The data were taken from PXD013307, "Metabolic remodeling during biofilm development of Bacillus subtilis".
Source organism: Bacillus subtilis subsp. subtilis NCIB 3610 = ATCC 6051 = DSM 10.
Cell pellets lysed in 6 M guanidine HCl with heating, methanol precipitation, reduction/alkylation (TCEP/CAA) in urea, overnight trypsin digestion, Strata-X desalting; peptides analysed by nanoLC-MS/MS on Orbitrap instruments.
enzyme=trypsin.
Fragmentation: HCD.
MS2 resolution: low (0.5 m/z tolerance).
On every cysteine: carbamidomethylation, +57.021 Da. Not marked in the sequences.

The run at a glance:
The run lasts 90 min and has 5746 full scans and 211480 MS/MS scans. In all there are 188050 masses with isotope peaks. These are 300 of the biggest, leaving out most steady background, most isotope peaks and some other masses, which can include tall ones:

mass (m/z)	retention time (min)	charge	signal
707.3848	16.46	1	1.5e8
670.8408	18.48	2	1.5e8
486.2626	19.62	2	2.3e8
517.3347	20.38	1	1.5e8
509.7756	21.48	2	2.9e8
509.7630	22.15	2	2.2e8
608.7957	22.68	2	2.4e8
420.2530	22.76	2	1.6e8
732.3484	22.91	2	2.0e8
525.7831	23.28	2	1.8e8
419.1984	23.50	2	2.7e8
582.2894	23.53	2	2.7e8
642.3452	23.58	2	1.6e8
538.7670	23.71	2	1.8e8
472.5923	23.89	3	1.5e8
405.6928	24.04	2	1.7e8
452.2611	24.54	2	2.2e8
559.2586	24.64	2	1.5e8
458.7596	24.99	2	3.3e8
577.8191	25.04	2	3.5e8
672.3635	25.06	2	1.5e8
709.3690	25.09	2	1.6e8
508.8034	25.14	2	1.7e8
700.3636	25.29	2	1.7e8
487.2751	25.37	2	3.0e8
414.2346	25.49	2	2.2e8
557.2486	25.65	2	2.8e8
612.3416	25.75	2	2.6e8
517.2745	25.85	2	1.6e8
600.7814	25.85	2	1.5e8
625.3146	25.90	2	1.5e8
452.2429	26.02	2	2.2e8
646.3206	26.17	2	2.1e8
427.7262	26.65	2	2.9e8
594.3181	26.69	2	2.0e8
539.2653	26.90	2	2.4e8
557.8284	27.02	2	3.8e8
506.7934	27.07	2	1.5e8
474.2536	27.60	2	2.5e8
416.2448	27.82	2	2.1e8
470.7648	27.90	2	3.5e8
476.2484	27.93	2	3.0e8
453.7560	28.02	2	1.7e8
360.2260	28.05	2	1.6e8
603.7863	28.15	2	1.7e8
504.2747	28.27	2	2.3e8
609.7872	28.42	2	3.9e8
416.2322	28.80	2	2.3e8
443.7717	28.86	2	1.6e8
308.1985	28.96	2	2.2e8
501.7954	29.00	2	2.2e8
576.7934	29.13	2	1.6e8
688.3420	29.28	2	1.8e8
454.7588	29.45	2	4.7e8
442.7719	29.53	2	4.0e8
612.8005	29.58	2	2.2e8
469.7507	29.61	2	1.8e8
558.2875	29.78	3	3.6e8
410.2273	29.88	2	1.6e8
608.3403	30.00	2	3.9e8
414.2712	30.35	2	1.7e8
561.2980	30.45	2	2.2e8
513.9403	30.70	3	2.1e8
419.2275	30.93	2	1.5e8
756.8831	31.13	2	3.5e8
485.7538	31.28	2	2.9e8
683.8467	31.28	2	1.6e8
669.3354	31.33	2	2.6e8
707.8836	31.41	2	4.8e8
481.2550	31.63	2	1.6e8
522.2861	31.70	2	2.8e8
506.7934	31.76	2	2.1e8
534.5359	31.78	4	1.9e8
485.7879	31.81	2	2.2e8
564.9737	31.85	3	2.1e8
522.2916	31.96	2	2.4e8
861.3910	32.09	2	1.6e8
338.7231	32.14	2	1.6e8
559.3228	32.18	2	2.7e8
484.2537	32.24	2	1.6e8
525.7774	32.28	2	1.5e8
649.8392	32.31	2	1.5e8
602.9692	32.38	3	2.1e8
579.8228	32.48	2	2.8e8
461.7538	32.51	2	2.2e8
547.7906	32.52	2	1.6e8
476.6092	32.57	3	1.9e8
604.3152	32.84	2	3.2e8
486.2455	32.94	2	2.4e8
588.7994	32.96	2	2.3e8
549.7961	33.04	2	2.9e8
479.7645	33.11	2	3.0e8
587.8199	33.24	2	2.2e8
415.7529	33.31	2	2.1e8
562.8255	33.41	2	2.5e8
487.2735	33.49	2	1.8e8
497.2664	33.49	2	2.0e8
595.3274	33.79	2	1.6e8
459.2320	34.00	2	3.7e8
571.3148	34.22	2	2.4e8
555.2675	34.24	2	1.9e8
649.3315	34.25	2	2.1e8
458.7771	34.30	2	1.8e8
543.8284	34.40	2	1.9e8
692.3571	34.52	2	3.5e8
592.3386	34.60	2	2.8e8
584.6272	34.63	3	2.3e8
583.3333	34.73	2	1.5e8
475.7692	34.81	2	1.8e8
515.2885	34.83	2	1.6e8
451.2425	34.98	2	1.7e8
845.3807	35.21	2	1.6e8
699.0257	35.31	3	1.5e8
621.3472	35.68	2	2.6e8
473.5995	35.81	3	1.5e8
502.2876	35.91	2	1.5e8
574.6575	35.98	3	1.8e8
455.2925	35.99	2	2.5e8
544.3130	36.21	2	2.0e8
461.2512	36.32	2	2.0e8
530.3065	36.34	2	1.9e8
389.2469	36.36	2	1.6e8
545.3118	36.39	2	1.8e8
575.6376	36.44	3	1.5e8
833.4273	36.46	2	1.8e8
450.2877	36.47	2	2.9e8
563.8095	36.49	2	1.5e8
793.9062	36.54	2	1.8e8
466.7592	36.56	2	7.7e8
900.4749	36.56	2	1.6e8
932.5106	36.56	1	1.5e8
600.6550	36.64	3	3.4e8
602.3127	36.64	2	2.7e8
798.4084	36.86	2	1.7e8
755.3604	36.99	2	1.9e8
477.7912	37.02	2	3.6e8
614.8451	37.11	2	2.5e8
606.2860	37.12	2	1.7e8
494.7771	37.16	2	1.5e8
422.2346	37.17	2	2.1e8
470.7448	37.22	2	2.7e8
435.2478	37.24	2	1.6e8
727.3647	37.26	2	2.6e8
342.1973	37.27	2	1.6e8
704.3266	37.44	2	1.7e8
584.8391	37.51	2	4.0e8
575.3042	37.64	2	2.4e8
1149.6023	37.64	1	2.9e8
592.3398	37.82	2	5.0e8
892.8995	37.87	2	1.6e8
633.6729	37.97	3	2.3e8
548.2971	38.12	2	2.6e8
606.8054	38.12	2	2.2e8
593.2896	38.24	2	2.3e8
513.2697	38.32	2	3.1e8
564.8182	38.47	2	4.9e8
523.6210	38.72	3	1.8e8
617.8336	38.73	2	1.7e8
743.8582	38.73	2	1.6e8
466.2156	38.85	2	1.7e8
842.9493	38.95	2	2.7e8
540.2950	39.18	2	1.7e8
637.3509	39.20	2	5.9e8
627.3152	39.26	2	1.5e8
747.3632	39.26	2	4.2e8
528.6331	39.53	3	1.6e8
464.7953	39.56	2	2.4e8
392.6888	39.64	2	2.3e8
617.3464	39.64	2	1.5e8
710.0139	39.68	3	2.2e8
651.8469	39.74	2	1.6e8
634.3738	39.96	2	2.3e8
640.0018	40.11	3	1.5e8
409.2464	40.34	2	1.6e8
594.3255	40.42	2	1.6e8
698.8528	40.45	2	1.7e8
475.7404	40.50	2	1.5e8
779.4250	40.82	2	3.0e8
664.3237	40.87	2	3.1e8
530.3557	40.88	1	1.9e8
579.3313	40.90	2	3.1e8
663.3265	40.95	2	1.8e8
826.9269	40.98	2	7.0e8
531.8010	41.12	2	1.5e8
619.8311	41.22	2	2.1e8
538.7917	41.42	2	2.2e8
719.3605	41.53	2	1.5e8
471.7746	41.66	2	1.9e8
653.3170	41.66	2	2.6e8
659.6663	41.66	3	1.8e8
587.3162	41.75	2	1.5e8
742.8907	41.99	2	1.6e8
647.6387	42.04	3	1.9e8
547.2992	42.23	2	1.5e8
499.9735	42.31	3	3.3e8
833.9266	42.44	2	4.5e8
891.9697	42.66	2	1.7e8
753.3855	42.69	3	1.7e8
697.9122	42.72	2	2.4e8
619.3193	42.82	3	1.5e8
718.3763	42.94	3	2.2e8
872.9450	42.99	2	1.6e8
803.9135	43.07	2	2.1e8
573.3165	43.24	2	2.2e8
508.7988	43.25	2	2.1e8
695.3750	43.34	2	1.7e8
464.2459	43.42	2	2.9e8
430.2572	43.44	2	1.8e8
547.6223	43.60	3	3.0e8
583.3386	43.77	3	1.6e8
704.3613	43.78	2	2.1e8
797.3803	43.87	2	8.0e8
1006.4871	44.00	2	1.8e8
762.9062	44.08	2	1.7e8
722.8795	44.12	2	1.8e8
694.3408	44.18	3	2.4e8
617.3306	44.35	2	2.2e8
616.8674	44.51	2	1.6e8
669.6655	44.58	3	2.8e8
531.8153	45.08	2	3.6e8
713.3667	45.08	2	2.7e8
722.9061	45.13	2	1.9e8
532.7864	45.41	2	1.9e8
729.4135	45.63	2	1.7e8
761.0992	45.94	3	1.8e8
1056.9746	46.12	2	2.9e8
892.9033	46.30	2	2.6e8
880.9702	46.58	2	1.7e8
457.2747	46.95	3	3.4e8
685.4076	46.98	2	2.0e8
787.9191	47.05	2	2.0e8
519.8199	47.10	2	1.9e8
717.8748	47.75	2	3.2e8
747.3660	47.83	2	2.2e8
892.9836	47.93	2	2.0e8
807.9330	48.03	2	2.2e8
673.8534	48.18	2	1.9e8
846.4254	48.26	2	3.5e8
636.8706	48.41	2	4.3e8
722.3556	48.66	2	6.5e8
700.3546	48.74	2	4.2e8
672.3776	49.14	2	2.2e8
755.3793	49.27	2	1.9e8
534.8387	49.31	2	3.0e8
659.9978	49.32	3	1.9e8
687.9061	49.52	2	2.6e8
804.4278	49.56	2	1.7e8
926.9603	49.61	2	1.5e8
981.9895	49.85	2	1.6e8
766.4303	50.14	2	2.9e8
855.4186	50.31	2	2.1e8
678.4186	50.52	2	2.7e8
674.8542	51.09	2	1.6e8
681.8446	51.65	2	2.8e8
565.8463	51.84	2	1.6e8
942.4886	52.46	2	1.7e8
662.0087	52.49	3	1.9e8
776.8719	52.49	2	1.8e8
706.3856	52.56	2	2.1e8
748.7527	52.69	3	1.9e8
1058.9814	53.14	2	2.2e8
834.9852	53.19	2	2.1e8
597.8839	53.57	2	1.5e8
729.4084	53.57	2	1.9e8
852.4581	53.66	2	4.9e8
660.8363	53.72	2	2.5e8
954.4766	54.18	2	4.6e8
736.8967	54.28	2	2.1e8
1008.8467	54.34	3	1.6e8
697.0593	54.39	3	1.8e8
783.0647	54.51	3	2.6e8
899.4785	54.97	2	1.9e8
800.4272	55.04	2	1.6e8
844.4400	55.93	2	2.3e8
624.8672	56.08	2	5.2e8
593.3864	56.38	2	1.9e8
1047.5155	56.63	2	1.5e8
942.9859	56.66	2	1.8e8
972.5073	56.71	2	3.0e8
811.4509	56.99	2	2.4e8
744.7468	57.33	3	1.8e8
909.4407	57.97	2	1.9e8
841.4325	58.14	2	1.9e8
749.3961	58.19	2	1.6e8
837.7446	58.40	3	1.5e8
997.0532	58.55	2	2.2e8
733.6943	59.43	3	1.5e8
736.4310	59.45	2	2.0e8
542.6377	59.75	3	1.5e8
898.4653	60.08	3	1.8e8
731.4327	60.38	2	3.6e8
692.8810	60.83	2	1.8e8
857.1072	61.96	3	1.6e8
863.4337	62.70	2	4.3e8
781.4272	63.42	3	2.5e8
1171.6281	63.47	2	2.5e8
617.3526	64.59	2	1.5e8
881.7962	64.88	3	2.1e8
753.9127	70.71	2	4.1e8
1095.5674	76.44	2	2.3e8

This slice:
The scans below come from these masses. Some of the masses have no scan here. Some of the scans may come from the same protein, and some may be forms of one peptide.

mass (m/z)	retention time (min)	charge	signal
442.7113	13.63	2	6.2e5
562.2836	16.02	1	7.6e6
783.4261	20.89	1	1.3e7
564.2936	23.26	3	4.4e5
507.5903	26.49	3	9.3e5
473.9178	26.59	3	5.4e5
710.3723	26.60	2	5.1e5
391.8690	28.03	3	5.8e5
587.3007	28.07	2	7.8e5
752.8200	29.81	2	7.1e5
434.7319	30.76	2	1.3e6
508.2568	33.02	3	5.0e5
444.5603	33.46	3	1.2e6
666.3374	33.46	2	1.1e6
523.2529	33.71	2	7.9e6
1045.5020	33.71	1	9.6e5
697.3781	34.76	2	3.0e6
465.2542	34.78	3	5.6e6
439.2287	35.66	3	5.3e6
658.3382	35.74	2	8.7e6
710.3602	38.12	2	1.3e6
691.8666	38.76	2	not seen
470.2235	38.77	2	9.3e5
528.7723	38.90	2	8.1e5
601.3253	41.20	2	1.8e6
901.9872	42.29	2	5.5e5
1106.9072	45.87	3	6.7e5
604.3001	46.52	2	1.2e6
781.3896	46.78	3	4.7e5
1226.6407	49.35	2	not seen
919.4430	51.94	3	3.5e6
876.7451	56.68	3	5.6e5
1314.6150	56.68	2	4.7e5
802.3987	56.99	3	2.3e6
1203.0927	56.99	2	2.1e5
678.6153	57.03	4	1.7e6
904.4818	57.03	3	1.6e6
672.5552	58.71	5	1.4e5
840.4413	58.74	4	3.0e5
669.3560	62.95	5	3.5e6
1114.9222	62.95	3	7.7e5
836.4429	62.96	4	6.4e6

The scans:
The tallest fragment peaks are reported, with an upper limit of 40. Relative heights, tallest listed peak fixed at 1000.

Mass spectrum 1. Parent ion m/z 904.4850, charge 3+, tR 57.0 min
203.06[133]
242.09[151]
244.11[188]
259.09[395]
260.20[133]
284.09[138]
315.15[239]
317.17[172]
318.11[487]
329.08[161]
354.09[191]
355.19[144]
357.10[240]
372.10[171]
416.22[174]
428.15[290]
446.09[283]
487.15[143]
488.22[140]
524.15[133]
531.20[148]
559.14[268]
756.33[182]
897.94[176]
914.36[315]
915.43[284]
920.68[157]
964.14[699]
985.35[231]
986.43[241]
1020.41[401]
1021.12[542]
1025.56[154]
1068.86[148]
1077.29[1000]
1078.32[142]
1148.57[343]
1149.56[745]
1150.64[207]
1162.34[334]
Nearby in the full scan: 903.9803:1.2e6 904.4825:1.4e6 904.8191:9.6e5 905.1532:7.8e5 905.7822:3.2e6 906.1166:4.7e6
Ion assignments: 203.06 is b2; 318.11 is b3; 428.15 is b5-H2O; 446.09 is b5; 531.20 is a6; 559.14 is b6; 756.33 is y7; 920.68 is y15++; 964.14 is y16++; 986.43 is b10; 1020.41 is y17++; 1025.56 is y9; 1077.29 is y18++; 1162.34 is y20++
Assignment: AMDAGIILSNTYHLWLRPGQDIVK
Estimated probability: 90%
Source protein: Queuine tRNA-ribosyltransferase (tgt, O32053)

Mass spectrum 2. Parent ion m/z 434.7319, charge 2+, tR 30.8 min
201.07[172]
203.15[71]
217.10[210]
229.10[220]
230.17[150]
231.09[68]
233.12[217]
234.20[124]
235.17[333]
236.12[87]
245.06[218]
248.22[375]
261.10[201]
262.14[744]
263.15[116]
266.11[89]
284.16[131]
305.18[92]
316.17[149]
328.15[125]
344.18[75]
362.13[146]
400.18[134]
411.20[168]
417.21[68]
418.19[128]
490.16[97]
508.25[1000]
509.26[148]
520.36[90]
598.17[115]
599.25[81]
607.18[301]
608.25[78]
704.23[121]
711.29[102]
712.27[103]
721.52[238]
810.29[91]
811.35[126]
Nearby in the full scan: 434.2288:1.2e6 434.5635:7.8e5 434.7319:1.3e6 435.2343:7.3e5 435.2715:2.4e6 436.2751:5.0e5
Ion assignments: 245.06 is b2-NH3; 248.22 is y2; 262.14 is b2; 344.18 is b3-NH3; 411.20 is y3; 508.25 is y4; 509.26 is y4 13C; 607.18 is y5; 608.25 is y5 13C; 721.52 is y6
Assignment: FNVPYTK
Estimated probability: 95%
Source protein: Putative ring-cleaving dioxygenase MhqO (mhqO, P96693)

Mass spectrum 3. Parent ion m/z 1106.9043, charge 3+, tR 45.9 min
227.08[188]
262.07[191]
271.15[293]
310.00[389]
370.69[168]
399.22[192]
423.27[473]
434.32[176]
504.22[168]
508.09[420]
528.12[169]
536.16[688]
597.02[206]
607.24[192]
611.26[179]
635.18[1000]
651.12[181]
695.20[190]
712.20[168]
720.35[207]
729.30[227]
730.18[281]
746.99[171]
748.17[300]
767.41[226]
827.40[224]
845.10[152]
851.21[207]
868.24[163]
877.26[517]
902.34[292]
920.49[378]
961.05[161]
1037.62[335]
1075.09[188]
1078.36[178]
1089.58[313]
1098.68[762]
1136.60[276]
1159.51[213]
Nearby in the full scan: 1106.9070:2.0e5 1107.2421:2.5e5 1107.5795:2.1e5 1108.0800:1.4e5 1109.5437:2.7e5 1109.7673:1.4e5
Ion assignments: no ion series assigned
Assignment: not identified

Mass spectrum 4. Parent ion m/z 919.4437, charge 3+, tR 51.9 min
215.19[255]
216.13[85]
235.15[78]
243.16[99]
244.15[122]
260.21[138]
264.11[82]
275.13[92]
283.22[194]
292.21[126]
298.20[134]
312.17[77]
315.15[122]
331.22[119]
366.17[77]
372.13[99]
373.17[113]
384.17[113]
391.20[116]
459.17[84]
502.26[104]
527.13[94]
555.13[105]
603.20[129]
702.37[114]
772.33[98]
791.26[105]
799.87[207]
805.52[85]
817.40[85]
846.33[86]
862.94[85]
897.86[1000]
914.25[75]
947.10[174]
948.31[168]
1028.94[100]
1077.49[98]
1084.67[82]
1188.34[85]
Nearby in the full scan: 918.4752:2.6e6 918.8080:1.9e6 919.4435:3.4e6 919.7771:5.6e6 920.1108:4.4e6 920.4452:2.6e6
Ion assignments: 215.19 is a2; 243.16 is b2; 275.13 is y2; 312.17 is b3-H2O; 502.26 is y5; 555.13 is b5-H2O; 603.20 is y6 or y11++; 702.37 is y7; 799.87 is y14++; 817.40 is y8; 846.33 is b7-H2O; 897.86 is y16++; 947.10 is y17++; 1028.94 is y18++; 1077.49 is y10
Assignment: ELSGWQYVPVTCMQEMDVTGGLKK
Estimated probability: 99%
Source protein: Chorismate mutase AroH (aroH, P19080)

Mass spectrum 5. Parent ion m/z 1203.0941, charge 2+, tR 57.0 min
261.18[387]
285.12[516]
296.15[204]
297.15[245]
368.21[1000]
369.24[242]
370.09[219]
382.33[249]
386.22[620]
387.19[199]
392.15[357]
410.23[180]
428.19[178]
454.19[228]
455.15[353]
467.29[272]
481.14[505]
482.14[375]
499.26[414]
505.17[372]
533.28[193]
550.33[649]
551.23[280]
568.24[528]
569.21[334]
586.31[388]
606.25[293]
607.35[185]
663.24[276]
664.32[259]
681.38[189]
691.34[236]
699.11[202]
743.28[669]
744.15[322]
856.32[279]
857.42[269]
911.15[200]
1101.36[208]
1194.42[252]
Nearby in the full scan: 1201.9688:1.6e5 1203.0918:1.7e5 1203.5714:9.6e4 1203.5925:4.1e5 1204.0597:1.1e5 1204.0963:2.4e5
Ion assignments: 261.18 is y2; 285.12 is b3; 368.21 is b4-H2O; 386.22 is b4; 387.19 is b4 13C; 392.15 is y3; 499.26 is b5; 505.17 is y4; 568.24 is b6-H2O; 586.31 is b6; 606.25 is y5; 681.38 is b7-H2O; 743.28 is y6; 744.15 is y6 13C; 856.32 is y7
Assignment: ANVTLSISTSAMEEDIHTLMNK
Estimated probability: 99%
Source protein: UPF0735 ACT domain-containing protein YszB (yszB, P21204)

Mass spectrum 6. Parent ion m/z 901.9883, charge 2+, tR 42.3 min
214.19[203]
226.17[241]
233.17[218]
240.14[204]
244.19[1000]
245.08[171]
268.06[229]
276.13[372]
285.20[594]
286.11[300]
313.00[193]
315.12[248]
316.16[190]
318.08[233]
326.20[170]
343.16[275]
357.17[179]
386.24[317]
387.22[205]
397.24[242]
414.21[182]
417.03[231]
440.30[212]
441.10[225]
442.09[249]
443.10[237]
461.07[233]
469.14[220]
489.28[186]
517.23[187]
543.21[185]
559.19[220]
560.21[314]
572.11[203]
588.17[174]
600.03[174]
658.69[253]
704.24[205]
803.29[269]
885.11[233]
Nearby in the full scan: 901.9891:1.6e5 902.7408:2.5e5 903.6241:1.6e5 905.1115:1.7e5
Ion assignments: 226.17 is y2-H2O; 244.19 is y2; 268.06 is b3-NH3; 285.20 is b3; 326.20 is y3-NH3; 343.16 is y3; 442.09 is y4
Assignment: QGVIGDGQVGVTSYVVPK
Estimated probability: 60%
Could also be: other 40%
Source protein: Putative ring-cleaving dioxygenase MhqO (mhqO, P96693), if the peptide is right

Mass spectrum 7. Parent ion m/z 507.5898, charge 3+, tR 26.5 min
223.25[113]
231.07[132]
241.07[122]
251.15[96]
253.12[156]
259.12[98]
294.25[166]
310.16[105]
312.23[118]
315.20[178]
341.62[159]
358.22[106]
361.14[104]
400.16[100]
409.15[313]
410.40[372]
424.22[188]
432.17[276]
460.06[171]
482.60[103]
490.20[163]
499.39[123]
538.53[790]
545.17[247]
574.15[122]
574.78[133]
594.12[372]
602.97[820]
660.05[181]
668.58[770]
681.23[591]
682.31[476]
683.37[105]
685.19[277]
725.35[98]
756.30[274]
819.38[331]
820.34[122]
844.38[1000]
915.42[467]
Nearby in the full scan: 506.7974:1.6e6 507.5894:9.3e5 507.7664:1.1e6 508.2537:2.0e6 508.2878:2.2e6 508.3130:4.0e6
Ion assignments: 341.62 is y5++; 361.14 is y2; 410.40 is y6++; 432.17 is y3; 460.06 is y7++; 538.53 is y9++; 545.17 is y4 or b11++; 574.78 is y10++; 602.97 is y11++; 668.58 is y12++; 682.31 is y5; 683.37 is y5 13C; 685.19 is b8-NH3; 819.38 is y6; 820.34 is y6 13C
Assignment: GQMGAGTVHHIAWR
Estimated probability: 99%
Source protein: Putative ring-cleaving dioxygenase MhqO (mhqO, P96693)

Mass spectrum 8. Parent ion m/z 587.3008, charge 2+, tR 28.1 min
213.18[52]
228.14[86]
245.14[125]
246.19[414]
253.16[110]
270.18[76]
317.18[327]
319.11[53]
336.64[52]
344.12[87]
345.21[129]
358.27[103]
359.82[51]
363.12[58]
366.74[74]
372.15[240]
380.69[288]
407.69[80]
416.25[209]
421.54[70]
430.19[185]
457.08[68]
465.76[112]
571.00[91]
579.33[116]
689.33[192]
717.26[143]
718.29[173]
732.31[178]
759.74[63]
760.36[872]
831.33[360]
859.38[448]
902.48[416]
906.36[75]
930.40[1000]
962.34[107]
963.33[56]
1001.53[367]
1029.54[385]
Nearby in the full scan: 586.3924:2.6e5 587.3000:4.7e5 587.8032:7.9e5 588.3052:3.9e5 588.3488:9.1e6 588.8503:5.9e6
Ion assignments: 245.14 is b2; 344.12 is b3; 457.08 is b4; 465.76 is y8++; 717.26 is y6
Assignment: EDVLPDAMRK
Estimated probability: 90%
Source protein: UPF0735 ACT domain-containing protein YszB (yszB, P21204)

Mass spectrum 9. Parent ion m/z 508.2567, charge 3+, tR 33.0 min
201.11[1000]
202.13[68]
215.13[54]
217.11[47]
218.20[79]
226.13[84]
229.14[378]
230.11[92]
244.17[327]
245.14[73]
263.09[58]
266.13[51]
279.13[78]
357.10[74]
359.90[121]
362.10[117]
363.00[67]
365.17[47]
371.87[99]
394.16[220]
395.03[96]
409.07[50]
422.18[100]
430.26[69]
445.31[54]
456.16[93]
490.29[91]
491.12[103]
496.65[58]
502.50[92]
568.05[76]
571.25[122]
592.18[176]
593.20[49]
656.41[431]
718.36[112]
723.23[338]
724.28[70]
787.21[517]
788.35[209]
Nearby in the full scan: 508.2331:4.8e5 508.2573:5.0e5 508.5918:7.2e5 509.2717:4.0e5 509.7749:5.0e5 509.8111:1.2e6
Ion assignments: no ion series assigned
Assignment: none found

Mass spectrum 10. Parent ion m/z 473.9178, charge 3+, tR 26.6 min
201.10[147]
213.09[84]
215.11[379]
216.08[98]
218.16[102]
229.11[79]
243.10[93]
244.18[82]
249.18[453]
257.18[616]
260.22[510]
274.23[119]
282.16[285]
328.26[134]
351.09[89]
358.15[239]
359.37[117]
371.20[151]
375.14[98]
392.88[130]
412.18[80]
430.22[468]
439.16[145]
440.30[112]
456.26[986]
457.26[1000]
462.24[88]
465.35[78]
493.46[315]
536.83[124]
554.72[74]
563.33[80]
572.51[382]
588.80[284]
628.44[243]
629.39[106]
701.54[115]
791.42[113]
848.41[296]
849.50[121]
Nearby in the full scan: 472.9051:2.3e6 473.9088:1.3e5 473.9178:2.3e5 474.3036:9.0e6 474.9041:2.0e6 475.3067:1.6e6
Ion assignments: 249.18 is a2; 274.23 is y2; 371.20 is y3; 493.46 is y9++; 536.83 is y10++; 572.51 is y11++; 628.44 is y6; 791.42 is y7; 848.41 is y8
Assignment: YIASHGYGVTPVR
Estimated probability: 99%
Source protein: Putative ring-cleaving dioxygenase MhqO (mhqO, P96693)

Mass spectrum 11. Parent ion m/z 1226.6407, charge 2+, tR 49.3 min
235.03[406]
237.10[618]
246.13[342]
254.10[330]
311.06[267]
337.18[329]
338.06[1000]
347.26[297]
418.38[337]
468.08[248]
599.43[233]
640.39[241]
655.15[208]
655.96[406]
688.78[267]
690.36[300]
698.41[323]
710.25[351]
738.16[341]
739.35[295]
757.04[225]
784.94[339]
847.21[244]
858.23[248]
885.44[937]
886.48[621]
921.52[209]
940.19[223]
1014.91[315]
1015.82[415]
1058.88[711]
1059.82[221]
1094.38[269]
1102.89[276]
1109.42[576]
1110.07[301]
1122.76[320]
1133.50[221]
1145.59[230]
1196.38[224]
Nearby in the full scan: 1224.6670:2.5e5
Ion assignments: 237.10 is b2; 246.13 is y2; 338.06 is b3; 347.26 is y3; 418.38 is y4; 698.41 is b7-H2O; 885.44 is y9; 886.48 is y9 13C; 1145.59 is y11-H2O
Assignment: VHTPHGSFETPVFMPVGTLATVK
Estimated probability: 90%
Source protein: Queuine tRNA-ribosyltransferase (tgt, O32053)

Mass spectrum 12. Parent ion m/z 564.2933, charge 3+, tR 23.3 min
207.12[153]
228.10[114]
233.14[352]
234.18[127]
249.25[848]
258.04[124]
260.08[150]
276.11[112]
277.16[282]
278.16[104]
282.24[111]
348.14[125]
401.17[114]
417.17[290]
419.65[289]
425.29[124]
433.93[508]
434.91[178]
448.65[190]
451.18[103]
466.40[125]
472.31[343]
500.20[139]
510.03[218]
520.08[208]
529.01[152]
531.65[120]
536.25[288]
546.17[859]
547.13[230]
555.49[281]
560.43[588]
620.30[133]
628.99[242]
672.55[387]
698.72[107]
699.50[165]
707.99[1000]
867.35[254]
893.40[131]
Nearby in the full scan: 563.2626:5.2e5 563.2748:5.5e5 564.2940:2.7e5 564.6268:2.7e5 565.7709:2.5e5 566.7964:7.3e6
Ion assignments: 348.14 is b3; 419.65 is y11+++; 425.29 is b8++; 448.65 is y12+++; 472.31 is y13+++; 510.03 is y14+++; 531.65 is y9++; 560.43 is y10++; 628.99 is b6 or y11++; 672.55 is y12++; 707.99 is y13++
Assignment: YIASHGYGVTPVRDR
Estimated probability: 90%
Source protein: Putative ring-cleaving dioxygenase MhqO (mhqO, P96693)

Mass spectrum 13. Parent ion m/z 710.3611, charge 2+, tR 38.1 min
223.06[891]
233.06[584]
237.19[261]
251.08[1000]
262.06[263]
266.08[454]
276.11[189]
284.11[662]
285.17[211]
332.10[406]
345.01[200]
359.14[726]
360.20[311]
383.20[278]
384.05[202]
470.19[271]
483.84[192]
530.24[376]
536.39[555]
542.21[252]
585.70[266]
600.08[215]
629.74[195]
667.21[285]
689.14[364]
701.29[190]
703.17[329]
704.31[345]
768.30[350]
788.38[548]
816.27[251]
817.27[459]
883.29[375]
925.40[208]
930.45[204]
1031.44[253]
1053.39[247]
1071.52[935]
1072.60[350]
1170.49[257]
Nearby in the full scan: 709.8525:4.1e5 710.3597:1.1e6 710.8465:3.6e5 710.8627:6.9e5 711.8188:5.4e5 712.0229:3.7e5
Ion assignments: 262.06 is y2 or b3; 359.14 is y3; 470.19 is y4-NH3; 542.21 is y10-H2O++; 701.29 is prec-H2O++; 703.17 is y6; 816.27 is y7
Assignment: GFGGATLLSEQPDK
Estimated probability: 90%
Source protein: Putative ring-cleaving dioxygenase MhqO (mhqO, P96693)

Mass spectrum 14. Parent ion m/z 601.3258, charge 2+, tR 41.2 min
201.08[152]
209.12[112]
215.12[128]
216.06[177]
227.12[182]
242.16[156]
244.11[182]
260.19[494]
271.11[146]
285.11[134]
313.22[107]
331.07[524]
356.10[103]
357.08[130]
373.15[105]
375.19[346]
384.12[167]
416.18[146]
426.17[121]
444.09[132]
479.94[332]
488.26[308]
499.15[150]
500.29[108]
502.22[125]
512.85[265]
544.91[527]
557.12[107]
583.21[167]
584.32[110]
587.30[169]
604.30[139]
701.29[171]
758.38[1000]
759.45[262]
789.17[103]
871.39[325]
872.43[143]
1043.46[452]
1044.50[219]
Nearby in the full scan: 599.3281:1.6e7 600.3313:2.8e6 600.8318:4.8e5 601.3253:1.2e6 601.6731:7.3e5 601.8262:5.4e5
Ion assignments: 216.06 is b3; 242.16 is y2-H2O; 260.19 is y2; 331.07 is b4; 357.08 is y3-H2O; 375.19 is y3; 416.18 is a5; 426.17 is b5-H2O; 444.09 is b5; 488.26 is y4; 587.30 is y5; 701.29 is y6; 758.38 is y7; 759.45 is y7 13C; 871.39 is y8; 872.43 is y8 13C; 1043.46 is y10; 1044.50 is y10 13C
Assignment: SAGDIGNVIDLK
Estimated probability: 99%
Source protein: Putative ring-cleaving dioxygenase MhqO (mhqO, P96693)

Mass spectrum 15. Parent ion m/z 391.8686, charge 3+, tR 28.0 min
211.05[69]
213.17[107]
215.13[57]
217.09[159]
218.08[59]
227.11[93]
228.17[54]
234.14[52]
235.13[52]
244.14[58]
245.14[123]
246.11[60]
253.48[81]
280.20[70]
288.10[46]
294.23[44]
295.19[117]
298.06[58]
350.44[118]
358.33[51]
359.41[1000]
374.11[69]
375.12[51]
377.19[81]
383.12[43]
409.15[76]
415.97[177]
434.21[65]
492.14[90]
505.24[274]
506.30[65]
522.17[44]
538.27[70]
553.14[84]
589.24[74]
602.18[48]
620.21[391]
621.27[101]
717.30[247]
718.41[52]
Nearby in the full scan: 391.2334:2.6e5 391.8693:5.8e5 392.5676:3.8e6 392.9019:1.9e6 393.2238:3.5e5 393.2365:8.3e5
Ion assignments: 217.09 is a2; 227.11 is b2-H2O; 245.14 is b2; 359.41 is y6++; 415.97 is y7++; 434.21 is y3; 505.24 is y4; 506.30 is y4 13C; 620.21 is y5; 621.27 is y5 13C; 717.30 is y6; 718.41 is y6 13C
Assignment: EDVLPDAMRK
Estimated probability: 99%
Source protein: UPF0735 ACT domain-containing protein YszB (yszB, P21204)

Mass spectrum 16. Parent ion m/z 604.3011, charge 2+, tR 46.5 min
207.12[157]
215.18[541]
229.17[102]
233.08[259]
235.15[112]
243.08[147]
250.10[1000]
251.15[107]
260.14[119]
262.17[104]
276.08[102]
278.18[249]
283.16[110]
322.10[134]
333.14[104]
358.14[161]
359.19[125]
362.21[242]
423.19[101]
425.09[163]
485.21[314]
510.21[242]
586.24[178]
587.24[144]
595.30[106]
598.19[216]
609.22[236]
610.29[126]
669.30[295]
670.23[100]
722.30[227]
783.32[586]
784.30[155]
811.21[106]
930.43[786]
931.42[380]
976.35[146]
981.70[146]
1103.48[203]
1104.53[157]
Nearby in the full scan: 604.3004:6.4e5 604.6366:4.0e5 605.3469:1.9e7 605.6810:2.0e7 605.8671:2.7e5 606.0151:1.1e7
Ion assignments: 250.10 is a2; 260.14 is b2-H2O; 278.18 is b2; 322.10 is y2; 425.09 is b3; 485.21 is y3; 595.30 is prec-H2O++; 598.19 is y4; 669.30 is y5; 670.23 is y5 13C; 783.32 is y6; 784.30 is y6 13C; 930.43 is y7; 931.42 is y7 13C
Assignment: NYFNAIYFR
Estimated probability: 99%
Source protein: Putative ring-cleaving dioxygenase MhqO (mhqO, P96693)

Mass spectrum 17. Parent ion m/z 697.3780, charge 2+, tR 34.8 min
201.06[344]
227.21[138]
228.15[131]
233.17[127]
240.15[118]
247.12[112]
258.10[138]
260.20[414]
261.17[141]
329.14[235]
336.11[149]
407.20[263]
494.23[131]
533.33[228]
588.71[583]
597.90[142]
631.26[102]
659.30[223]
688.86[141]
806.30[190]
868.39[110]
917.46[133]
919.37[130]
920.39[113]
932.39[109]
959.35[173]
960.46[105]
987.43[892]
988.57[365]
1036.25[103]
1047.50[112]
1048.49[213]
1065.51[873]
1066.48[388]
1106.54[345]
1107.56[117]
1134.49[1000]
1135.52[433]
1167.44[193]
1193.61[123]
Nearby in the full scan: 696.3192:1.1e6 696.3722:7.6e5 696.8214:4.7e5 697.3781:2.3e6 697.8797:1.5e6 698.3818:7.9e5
Ion assignments: 201.06 is b2; 260.20 is y2; 329.14 is b3; 407.20 is y3; 494.23 is b8++; 533.33 is y8++; 987.43 is b8; 988.57 is b8 13C; 1047.50 is y8-H2O; 1048.49 is y8-NH3; 1065.51 is y8; 1066.48 is y8 13C; 1134.49 is b9; 1135.52 is b9 13C; 1193.61 is y9
Assignment: AEQPIRYEFIK
Estimated probability: 90%
Source protein: Queuine tRNA-ribosyltransferase (tgt, O32053)

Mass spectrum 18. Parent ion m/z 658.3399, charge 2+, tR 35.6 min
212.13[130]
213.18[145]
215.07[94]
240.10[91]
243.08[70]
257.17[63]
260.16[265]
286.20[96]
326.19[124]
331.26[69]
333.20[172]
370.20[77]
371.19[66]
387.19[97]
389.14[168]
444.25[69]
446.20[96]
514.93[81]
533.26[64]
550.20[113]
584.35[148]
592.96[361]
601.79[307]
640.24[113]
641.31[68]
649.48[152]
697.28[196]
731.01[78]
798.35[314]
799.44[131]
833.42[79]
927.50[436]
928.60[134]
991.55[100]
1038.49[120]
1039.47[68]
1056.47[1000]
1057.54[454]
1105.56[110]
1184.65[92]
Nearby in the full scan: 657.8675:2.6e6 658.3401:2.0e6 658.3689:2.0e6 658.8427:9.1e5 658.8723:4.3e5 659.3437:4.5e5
Ion assignments: 243.08 is b2-NH3; 257.17 is y2-NH3; 260.16 is b2; 370.20 is y3-NH3; 387.19 is y3; 389.14 is b3; 533.26 is y4-NH3; 550.20 is y4; 592.96 is y9++; 649.48 is prec-H2O++; 697.28 is y5; 798.35 is y6; 799.44 is y6 13C; 927.50 is y7; 928.60 is y7 13C; 1038.49 is y8-H2O; 1056.47 is y8; 1057.54 is y8 13C; 1184.65 is y9
Assignment: MKEETFYLVR
Estimated probability: 99%
Source protein: UPF0735 ACT domain-containing protein YszB (yszB, P21204)

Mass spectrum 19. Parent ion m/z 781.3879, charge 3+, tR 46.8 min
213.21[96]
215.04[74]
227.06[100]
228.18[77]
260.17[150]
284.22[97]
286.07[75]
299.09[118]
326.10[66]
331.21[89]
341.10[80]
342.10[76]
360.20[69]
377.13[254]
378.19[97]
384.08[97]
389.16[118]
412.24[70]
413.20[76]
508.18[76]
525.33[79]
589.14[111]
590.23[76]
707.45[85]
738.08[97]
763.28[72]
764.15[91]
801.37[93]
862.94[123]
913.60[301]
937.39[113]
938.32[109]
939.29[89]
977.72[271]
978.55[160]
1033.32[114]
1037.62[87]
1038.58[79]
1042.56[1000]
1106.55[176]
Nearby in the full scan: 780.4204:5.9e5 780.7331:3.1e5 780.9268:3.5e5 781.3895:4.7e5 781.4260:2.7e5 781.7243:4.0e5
Relative to scan 18, the neutral mass is about 1026.48 Da heavier. Recurring here: scan 18's b2 and b3. Moved by the same mass, divided by the ion's charge: scan 18's y9++ to 1106.55 (y18++ here).
Ion assignments: 260.17 is b2; 360.20 is y3-NH3; 377.13 is y3; 389.16 is b3; 589.14 is y5; 707.45 is y12++; 801.37 is y7; 862.94 is y14++; 977.72 is y16++; 1106.55 is y18++
Assignment: MKEETFYLVREDVLPDAMR
Estimated probability: 90%
Source protein: UPF0735 ACT domain-containing protein YszB (yszB, P21204)

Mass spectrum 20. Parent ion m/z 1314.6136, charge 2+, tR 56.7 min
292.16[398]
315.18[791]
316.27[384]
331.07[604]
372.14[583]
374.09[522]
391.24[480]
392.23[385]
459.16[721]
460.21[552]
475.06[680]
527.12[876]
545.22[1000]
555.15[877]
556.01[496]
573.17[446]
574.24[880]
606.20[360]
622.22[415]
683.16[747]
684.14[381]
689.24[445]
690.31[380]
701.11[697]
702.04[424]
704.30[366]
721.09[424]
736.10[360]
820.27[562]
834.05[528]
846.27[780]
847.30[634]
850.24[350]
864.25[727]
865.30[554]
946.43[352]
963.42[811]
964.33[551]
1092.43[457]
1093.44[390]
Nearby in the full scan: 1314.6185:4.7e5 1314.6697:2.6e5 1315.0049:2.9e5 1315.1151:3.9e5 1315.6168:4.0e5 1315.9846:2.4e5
Against scan 4, the neutral mass is about 128.10 Da lighter. Shifted by that mass: scan 4's y5 to 374.09 (y4 here), y7 to 574.24 (y6 here), y8 to 689.24 (y7 here).
Ion assignments: 374.09 is y4; 475.06 is y5; 555.15 is b5-H2O; 573.17 is b5; 574.24 is y6; 683.16 is b6-H2O; 684.14 is b6-H2O 13C; 689.24 is y7; 701.11 is b6; 820.27 is y8; 846.27 is b7-H2O; 864.25 is b7; 963.42 is b8; 964.33 is b8 13C
Assignment: ELSGWQYVPVTCMQEMDVTGGLK
Estimated probability: 90%
Source protein: Chorismate mutase AroH (aroH, P19080)

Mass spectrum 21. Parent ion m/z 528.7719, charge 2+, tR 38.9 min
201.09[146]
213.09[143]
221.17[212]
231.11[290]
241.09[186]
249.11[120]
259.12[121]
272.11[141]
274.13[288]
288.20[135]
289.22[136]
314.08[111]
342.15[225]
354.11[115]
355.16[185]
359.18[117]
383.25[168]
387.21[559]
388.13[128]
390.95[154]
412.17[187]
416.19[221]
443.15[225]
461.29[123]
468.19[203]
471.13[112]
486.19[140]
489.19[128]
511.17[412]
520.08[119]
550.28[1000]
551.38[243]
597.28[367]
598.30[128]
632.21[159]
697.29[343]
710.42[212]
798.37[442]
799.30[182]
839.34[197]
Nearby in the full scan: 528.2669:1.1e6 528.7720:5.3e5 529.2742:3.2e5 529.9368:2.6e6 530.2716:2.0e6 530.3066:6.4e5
Compared with scan 18, this peptide measures about 259.14 Da lighter. The peaks in common include that scan's y3, y4, y5 and y6.
Ion assignments: 231.11 is a2; 241.09 is b2-H2O; 259.12 is b2; 274.13 is y2; 342.15 is b3-H2O; 387.21 is y3; 388.13 is y3 13C; 489.19 is b4-H2O; 550.28 is y4; 551.38 is y4 13C; 697.29 is y5; 798.37 is y6; 799.30 is y6 13C
Assignment: EETFYLVR
Estimated probability: 99%
Source protein: UPF0735 ACT domain-containing protein YszB (yszB, P21204)

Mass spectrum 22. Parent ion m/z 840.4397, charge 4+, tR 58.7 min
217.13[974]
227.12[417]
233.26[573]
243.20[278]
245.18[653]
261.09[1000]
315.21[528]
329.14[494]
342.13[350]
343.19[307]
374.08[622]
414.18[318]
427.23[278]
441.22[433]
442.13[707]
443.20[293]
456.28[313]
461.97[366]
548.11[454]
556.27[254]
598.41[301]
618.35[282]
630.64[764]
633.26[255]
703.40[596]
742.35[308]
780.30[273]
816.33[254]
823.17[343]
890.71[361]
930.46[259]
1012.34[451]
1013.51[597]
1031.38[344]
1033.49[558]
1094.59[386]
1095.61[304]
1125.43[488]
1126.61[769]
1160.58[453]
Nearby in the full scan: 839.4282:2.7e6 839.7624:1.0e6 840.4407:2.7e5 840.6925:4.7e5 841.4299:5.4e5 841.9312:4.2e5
Ion assignments: 227.12 is b2; 243.20 is b4++; 315.21 is y3; 598.41 is y11++; 703.40 is b12++; 890.71 is b15++; 1094.59 is y10; 1095.61 is y10 13C
Assignment: IIEENHTKPEDVVQM(+15.99)LLSATPDLHAVFPAK
Estimated probability: 90%
Source protein: Chorismate mutase AroH (aroH, P19080)

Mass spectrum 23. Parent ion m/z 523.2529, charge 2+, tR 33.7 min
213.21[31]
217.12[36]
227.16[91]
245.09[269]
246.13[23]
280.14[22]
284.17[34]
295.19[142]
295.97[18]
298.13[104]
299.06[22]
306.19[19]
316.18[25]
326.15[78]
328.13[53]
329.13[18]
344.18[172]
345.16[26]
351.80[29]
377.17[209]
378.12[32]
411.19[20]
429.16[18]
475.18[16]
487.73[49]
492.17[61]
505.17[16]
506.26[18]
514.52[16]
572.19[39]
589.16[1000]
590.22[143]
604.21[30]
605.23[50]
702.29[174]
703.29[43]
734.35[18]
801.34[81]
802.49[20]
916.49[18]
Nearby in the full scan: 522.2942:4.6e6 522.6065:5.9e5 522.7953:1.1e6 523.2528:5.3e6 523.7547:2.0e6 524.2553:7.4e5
Against scan 15, this peptide measures about 128.09 Da lighter. The peaks in common include that scan's b2. Moved by the same mass, divided by the ion's charge: that scan's y3 to 306.19 (y2 here), y4 to 377.17 (y3 here), y5 to 492.17 (y4 here), y6 to 589.16 (y5 here), y6++ to 295.19 (y5++ here).
Ion assignments: 217.12 is a2; 227.16 is b2-H2O; 245.09 is b2; 295.19 is y5++; 306.19 is y2; 316.18 is a3; 326.15 is b3-H2O; 344.18 is b3; 351.80 is y6++; 377.17 is y3; 378.12 is y3 13C; 492.17 is y4; 572.19 is y5-NH3; 589.16 is y5; 590.22 is y5 13C; 702.29 is y6; 703.29 is y6 13C; 801.34 is y7; 802.49 is y7 13C
Assignment: EDVLPDAMR
Estimated probability: 99%
Source protein: UPF0735 ACT domain-containing protein YszB (yszB, P21204)

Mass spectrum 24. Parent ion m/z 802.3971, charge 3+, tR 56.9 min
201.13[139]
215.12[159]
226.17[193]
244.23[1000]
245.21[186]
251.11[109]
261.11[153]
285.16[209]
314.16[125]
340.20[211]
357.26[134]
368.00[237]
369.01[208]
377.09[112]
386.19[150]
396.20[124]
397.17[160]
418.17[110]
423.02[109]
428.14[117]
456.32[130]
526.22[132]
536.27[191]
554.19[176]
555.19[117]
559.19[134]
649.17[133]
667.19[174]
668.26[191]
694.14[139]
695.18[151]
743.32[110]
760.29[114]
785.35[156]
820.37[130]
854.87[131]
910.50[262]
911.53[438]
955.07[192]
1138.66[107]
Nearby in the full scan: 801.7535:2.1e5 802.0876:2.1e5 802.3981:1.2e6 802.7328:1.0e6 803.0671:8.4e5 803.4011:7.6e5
The same neutral mass as scan 5, at another charge and at about the same time. Recurring here: scan 5's b3, b4, y2 and y6.
Ion assignments: 244.23 is y2-NH3 or y4-H2O++; 261.11 is y2; 285.16 is b3; 386.19 is b4; 743.32 is y6; 760.29 is y13++; 910.50 is y16++
Assignment: ANVTLSISTSAMEEDIHTLMNK
Estimated probability: 90%
Source protein: UPF0735 ACT domain-containing protein YszB (yszB, P21204)

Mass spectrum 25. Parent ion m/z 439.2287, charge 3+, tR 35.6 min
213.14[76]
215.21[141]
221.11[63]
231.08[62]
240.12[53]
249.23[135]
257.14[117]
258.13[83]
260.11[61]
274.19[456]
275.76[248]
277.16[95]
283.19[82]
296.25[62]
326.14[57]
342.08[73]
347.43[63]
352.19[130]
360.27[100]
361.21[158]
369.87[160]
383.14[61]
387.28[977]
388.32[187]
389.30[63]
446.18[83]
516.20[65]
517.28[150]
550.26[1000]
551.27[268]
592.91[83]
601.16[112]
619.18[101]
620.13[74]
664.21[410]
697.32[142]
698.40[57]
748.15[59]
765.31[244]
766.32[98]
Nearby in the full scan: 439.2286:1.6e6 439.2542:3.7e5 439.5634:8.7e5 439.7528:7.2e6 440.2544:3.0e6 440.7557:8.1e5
Same neutral mass as scan 18, at another charge and at about the same time. The peaks in common include that scan's b2, y3, y4, y5 and y9++.
Ion assignments: 257.14 is y2-NH3; 260.11 is b2; 274.19 is y2; 275.76 is y4++; 361.21 is a3; 387.28 is y3; 388.32 is y3 13C; 550.26 is y4; 551.27 is y4 13C; 592.91 is y9++; 619.18 is b5; 697.32 is y5; 698.40 is y5 13C
Assignment: MKEETFYLVR
Estimated probability: 99%
Source protein: UPF0735 ACT domain-containing protein YszB (yszB, P21204)

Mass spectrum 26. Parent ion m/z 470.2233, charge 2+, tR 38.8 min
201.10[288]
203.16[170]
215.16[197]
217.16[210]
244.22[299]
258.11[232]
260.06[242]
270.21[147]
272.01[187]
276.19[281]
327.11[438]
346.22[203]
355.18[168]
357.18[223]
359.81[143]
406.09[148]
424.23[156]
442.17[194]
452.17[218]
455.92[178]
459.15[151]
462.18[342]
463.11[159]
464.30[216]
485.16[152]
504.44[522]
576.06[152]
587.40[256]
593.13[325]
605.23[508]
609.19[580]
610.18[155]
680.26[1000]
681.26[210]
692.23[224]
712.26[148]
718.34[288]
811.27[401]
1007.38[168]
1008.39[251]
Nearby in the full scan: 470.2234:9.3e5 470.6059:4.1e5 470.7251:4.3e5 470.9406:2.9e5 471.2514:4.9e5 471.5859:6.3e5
Ion assignments: 258.11 is y2-H2O; 260.06 is b3; 276.19 is y2; 406.09 is y6++; 462.18 is y3; 609.19 is y4; 610.18 is y4 13C; 680.26 is y5; 681.26 is y5 13C; 811.27 is y6
Assignment: GAMAFWEK
Estimated probability: 99%
Source protein: Putative ring-cleaving dioxygenase MhqO (mhqO, P96693)

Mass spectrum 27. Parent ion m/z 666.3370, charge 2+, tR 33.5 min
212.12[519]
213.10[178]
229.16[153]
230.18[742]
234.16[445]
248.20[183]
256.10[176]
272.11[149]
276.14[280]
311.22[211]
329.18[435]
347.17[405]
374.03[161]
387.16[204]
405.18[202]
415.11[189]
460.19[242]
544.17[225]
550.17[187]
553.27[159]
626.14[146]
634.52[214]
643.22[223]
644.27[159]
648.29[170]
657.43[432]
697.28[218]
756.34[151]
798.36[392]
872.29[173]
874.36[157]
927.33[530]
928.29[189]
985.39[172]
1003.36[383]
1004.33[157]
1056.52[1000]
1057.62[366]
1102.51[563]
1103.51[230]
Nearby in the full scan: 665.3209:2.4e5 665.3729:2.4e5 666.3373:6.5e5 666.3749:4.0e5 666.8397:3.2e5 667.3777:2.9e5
Compared with scan 18, this peptide measures about 15.99 Da heavier. Recurring here: scan 18's y4, y5, y6, y7 and y8. Moved by the same mass: that scan's b2 to 276.14, b3 to 405.18.
Ion assignments: 248.20 is a2; 256.10 is y2-H2O; 276.14 is b2; 387.16 is y3 or b3-H2O; 405.18 is b3; 550.17 is y4; 657.43 is prec-H2O++; 697.28 is y5; 798.36 is y6; 927.33 is y7; 1056.52 is y8; 1057.62 is y8 13C
Assignment: M(+15.99)KEETFYLVR
Estimated probability: 99%
Source protein: UPF0735 ACT domain-containing protein YszB (yszB, P21204)

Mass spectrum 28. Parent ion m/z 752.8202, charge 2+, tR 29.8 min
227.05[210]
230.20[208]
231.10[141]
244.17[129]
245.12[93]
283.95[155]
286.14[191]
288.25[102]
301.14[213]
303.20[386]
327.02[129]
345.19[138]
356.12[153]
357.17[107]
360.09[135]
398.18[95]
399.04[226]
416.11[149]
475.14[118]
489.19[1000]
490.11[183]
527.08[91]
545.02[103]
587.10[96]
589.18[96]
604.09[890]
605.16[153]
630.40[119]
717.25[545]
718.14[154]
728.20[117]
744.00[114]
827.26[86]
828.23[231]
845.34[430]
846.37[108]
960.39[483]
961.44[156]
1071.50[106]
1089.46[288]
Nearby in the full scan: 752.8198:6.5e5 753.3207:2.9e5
Ion assignments: 283.95 is b3-NH3; 286.14 is y2-NH3; 301.14 is b3; 303.20 is y2; 399.04 is b4-NH3; 416.11 is b4; 489.19 is y3; 490.11 is y3 13C; 527.08 is b5-H2O; 604.09 is y4; 605.16 is y4 13C; 717.25 is y5 or y11++; 744.00 is prec-H2O++; 845.34 is y6; 846.37 is y6 13C; 960.39 is y7; 961.44 is y7 13C; 1089.46 is y8
Assignment: ANDDEDQLDWQR
Estimated probability: 99%
Source protein: Putative ring-cleaving dioxygenase MhqO (mhqO, P96693)

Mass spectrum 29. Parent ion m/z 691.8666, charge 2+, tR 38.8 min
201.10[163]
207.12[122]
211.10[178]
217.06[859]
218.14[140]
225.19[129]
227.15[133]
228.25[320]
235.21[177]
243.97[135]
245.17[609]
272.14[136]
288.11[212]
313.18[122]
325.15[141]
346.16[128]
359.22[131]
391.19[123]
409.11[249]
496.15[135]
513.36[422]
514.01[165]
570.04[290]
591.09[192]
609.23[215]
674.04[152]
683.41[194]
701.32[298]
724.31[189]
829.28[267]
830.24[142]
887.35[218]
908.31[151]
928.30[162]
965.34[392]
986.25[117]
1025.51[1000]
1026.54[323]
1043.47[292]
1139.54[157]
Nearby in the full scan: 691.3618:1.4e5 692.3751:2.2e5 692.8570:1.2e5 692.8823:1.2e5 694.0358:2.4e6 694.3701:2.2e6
Ion assignments: 217.06 is a2; 227.15 is b2-H2O; 245.17 is b2; 391.19 is y3-H2O; 409.11 is y3; 513.36 is y8++; 570.04 is y9++; 701.32 is y5; 829.28 is y6; 830.24 is y6 13C; 928.30 is y7; 1025.51 is y8; 1026.54 is y8 13C; 1043.47 is a9
Assignment: LMLPVQYEPHR
Estimated probability: 99%
Source protein: Putative ring-cleaving dioxygenase MhqO (mhqO, P96693)

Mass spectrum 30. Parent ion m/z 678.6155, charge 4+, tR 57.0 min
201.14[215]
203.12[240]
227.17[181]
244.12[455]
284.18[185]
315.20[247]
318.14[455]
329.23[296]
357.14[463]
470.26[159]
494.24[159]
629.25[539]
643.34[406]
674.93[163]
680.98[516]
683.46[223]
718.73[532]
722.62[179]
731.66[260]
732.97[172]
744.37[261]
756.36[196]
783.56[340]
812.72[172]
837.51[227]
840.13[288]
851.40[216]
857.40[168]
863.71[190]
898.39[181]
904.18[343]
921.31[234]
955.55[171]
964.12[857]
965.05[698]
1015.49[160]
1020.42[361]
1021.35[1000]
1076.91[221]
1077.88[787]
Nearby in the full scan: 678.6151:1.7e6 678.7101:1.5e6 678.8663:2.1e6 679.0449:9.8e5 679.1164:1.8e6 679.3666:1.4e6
The same neutral mass as scan 1, in a different charge state and at about the same time. Shared peaks include scan 1's b2, b3, y7, y16++, y17++ and y18++.
Ion assignments: 203.12 is b2; 318.14 is b3; 643.34 is y16+++; 680.98 is y17+++; 718.73 is y18+++; 722.62 is y12-H2O++; 731.66 is y12++; 756.36 is y7; 837.51 is y22+++; 863.71 is y14++; 964.12 is y16++; 1020.42 is y17++; 1076.91 is y18++
Assignment: AMDAGIILSNTYHLWLRPGQDIVK
Estimated probability: 90%
Source protein: Queuine tRNA-ribosyltransferase (tgt, O32053)

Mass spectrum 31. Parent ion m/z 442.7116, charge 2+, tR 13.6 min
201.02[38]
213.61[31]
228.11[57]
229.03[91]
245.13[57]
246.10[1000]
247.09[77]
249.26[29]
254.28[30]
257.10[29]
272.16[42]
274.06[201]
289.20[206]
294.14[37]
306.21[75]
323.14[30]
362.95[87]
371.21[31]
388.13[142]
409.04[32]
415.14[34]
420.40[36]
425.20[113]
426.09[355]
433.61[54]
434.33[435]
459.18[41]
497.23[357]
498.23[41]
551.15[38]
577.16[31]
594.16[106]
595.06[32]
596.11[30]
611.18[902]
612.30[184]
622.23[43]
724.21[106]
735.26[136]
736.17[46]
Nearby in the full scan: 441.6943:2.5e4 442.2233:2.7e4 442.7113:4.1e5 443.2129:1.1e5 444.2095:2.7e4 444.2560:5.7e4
Ion assignments: 246.10 is a2; 272.16 is y2-NH3; 274.06 is b2; 289.20 is y2; 306.21 is y5++; 362.95 is y6++; 371.21 is b3-NH3; 388.13 is b3; 426.09 is y3; 459.18 is b4; 497.23 is y4; 498.23 is y4 13C; 594.16 is y5-NH3; 595.06 is y5-NH3 13C; 611.18 is y5; 612.30 is y5 13C; 724.21 is y6
Assignment: CLNAHNR
Estimated probability: 99%
Source protein: Queuine tRNA-ribosyltransferase (tgt, O32053)

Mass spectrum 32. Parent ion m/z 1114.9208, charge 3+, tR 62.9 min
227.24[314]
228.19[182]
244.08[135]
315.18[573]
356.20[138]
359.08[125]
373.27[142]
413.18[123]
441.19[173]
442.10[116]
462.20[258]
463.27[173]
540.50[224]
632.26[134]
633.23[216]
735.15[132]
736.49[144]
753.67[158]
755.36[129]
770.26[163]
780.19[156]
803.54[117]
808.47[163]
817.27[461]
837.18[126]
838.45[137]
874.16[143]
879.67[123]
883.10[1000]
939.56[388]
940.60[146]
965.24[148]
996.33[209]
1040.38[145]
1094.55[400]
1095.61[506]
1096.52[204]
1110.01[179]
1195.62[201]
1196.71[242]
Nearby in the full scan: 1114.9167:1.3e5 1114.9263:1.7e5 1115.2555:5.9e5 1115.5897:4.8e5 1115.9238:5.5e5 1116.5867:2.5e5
Compared with scan 22, this peptide measures about 15.99 Da lighter. Shared peaks include that scan's b2, y3 and y10.
Ion assignments: 227.24 is b2; 315.18 is y3; 356.20 is b3; 462.20 is y4; 632.26 is y6; 817.27 is b14++; 1094.55 is y10; 1195.62 is y11
Assignment: IIEENHTKPEDVVQMLLSATPDLHAVFPAK
Estimated probability: 90%
Source protein: Chorismate mutase AroH (aroH, P19080)

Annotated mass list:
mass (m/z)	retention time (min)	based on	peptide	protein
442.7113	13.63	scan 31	CLNAHNR	tgt
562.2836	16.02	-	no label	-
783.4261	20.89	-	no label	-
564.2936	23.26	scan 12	YIASHGYGVTPVRDR	mhqO
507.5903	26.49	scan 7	GQMGAGTVHHIAWR	mhqO
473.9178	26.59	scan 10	YIASHGYGVTPVR	mhqO
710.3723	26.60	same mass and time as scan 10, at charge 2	YIASHGYGVTPVR	mhqO
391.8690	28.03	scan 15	EDVLPDAMRK	yszB
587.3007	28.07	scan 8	EDVLPDAMRK	yszB
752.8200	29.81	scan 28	ANDDEDQLDWQR	mhqO
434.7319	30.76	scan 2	FNVPYTK	mhqO
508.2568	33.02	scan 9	no label	-
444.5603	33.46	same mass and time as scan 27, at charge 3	M(+15.99)KEETFYLVR	yszB
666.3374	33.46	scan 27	M(+15.99)KEETFYLVR	yszB
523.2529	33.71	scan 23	EDVLPDAMR	yszB
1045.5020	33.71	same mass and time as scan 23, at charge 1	EDVLPDAMR	yszB
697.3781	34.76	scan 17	AEQPIRYEFIK	tgt
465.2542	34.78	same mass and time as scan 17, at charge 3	AEQPIRYEFIK	tgt
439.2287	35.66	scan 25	MKEETFYLVR	yszB
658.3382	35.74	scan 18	MKEETFYLVR	yszB
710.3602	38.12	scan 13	GFGGATLLSEQPDK	mhqO
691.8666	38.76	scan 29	LMLPVQYEPHR	mhqO
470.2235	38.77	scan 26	GAMAFWEK	mhqO
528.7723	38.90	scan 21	EETFYLVR	yszB
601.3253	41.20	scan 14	SAGDIGNVIDLK	mhqO
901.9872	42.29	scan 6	QGVIGDGQVGVTSYVVPK (uncertain)	mhqO, if the peptide is right
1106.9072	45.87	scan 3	no label	-
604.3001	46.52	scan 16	NYFNAIYFR	mhqO
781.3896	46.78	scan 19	MKEETFYLVREDVLPDAMR	yszB
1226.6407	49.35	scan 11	VHTPHGSFETPVFMPVGTLATVK	tgt
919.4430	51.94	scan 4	ELSGWQYVPVTCMQEMDVTGGLKK	aroH
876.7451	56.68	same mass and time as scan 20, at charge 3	ELSGWQYVPVTCMQEMDVTGGLK	aroH
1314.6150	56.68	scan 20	ELSGWQYVPVTCMQEMDVTGGLK	aroH
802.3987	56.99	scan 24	ANVTLSISTSAMEEDIHTLMNK	yszB
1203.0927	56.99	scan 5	ANVTLSISTSAMEEDIHTLMNK	yszB
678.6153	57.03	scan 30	AMDAGIILSNTYHLWLRPGQDIVK	tgt
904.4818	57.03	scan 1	AMDAGIILSNTYHLWLRPGQDIVK	tgt
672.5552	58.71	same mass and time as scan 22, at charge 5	IIEENHTKPEDVVQM(+15.99)LLSATPDLHAVFPAK	aroH
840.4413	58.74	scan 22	IIEENHTKPEDVVQM(+15.99)LLSATPDLHAVFPAK	aroH
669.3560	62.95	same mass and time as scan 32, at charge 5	IIEENHTKPEDVVQMLLSATPDLHAVFPAK	aroH
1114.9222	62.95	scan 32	IIEENHTKPEDVVQMLLSATPDLHAVFPAK	aroH
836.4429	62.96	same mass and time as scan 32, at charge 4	IIEENHTKPEDVVQMLLSATPDLHAVFPAK	aroH

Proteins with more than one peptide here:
- Scans 1, 11, 17, 30 and 31: 4 peptides of Queuine tRNA-ribosyltransferase (tgt, O32053). These scans cover residues 2-12, 24-46, 55-78 and 176-182 of its 381 residues.
- Scans 2, 7, 10, 12, 13, 14, 16, 26, 28 and 29: 10 peptides of Putative ring-cleaving dioxygenase MhqO (mhqO, P96693). These scans cover residues 89-96, 101-107, 152-165, 190-201, 208-257 and 286-296 of its 312 residues. Scan 6 may belong here too.
- Scans 4, 20, 22 and 32: 3 peptides of Chorismate mutase AroH (aroH, P19080). These scans cover residues 31-60 and 64-87 of its 127 residues.
- Scans 5, 8, 15, 18, 19, 21, 23, 24, 25 and 27: 6 peptides of UPF0735 ACT domain-containing protein YszB (yszB, P21204). These scans cover residues 1-20 and 109-130 of its 147 residues.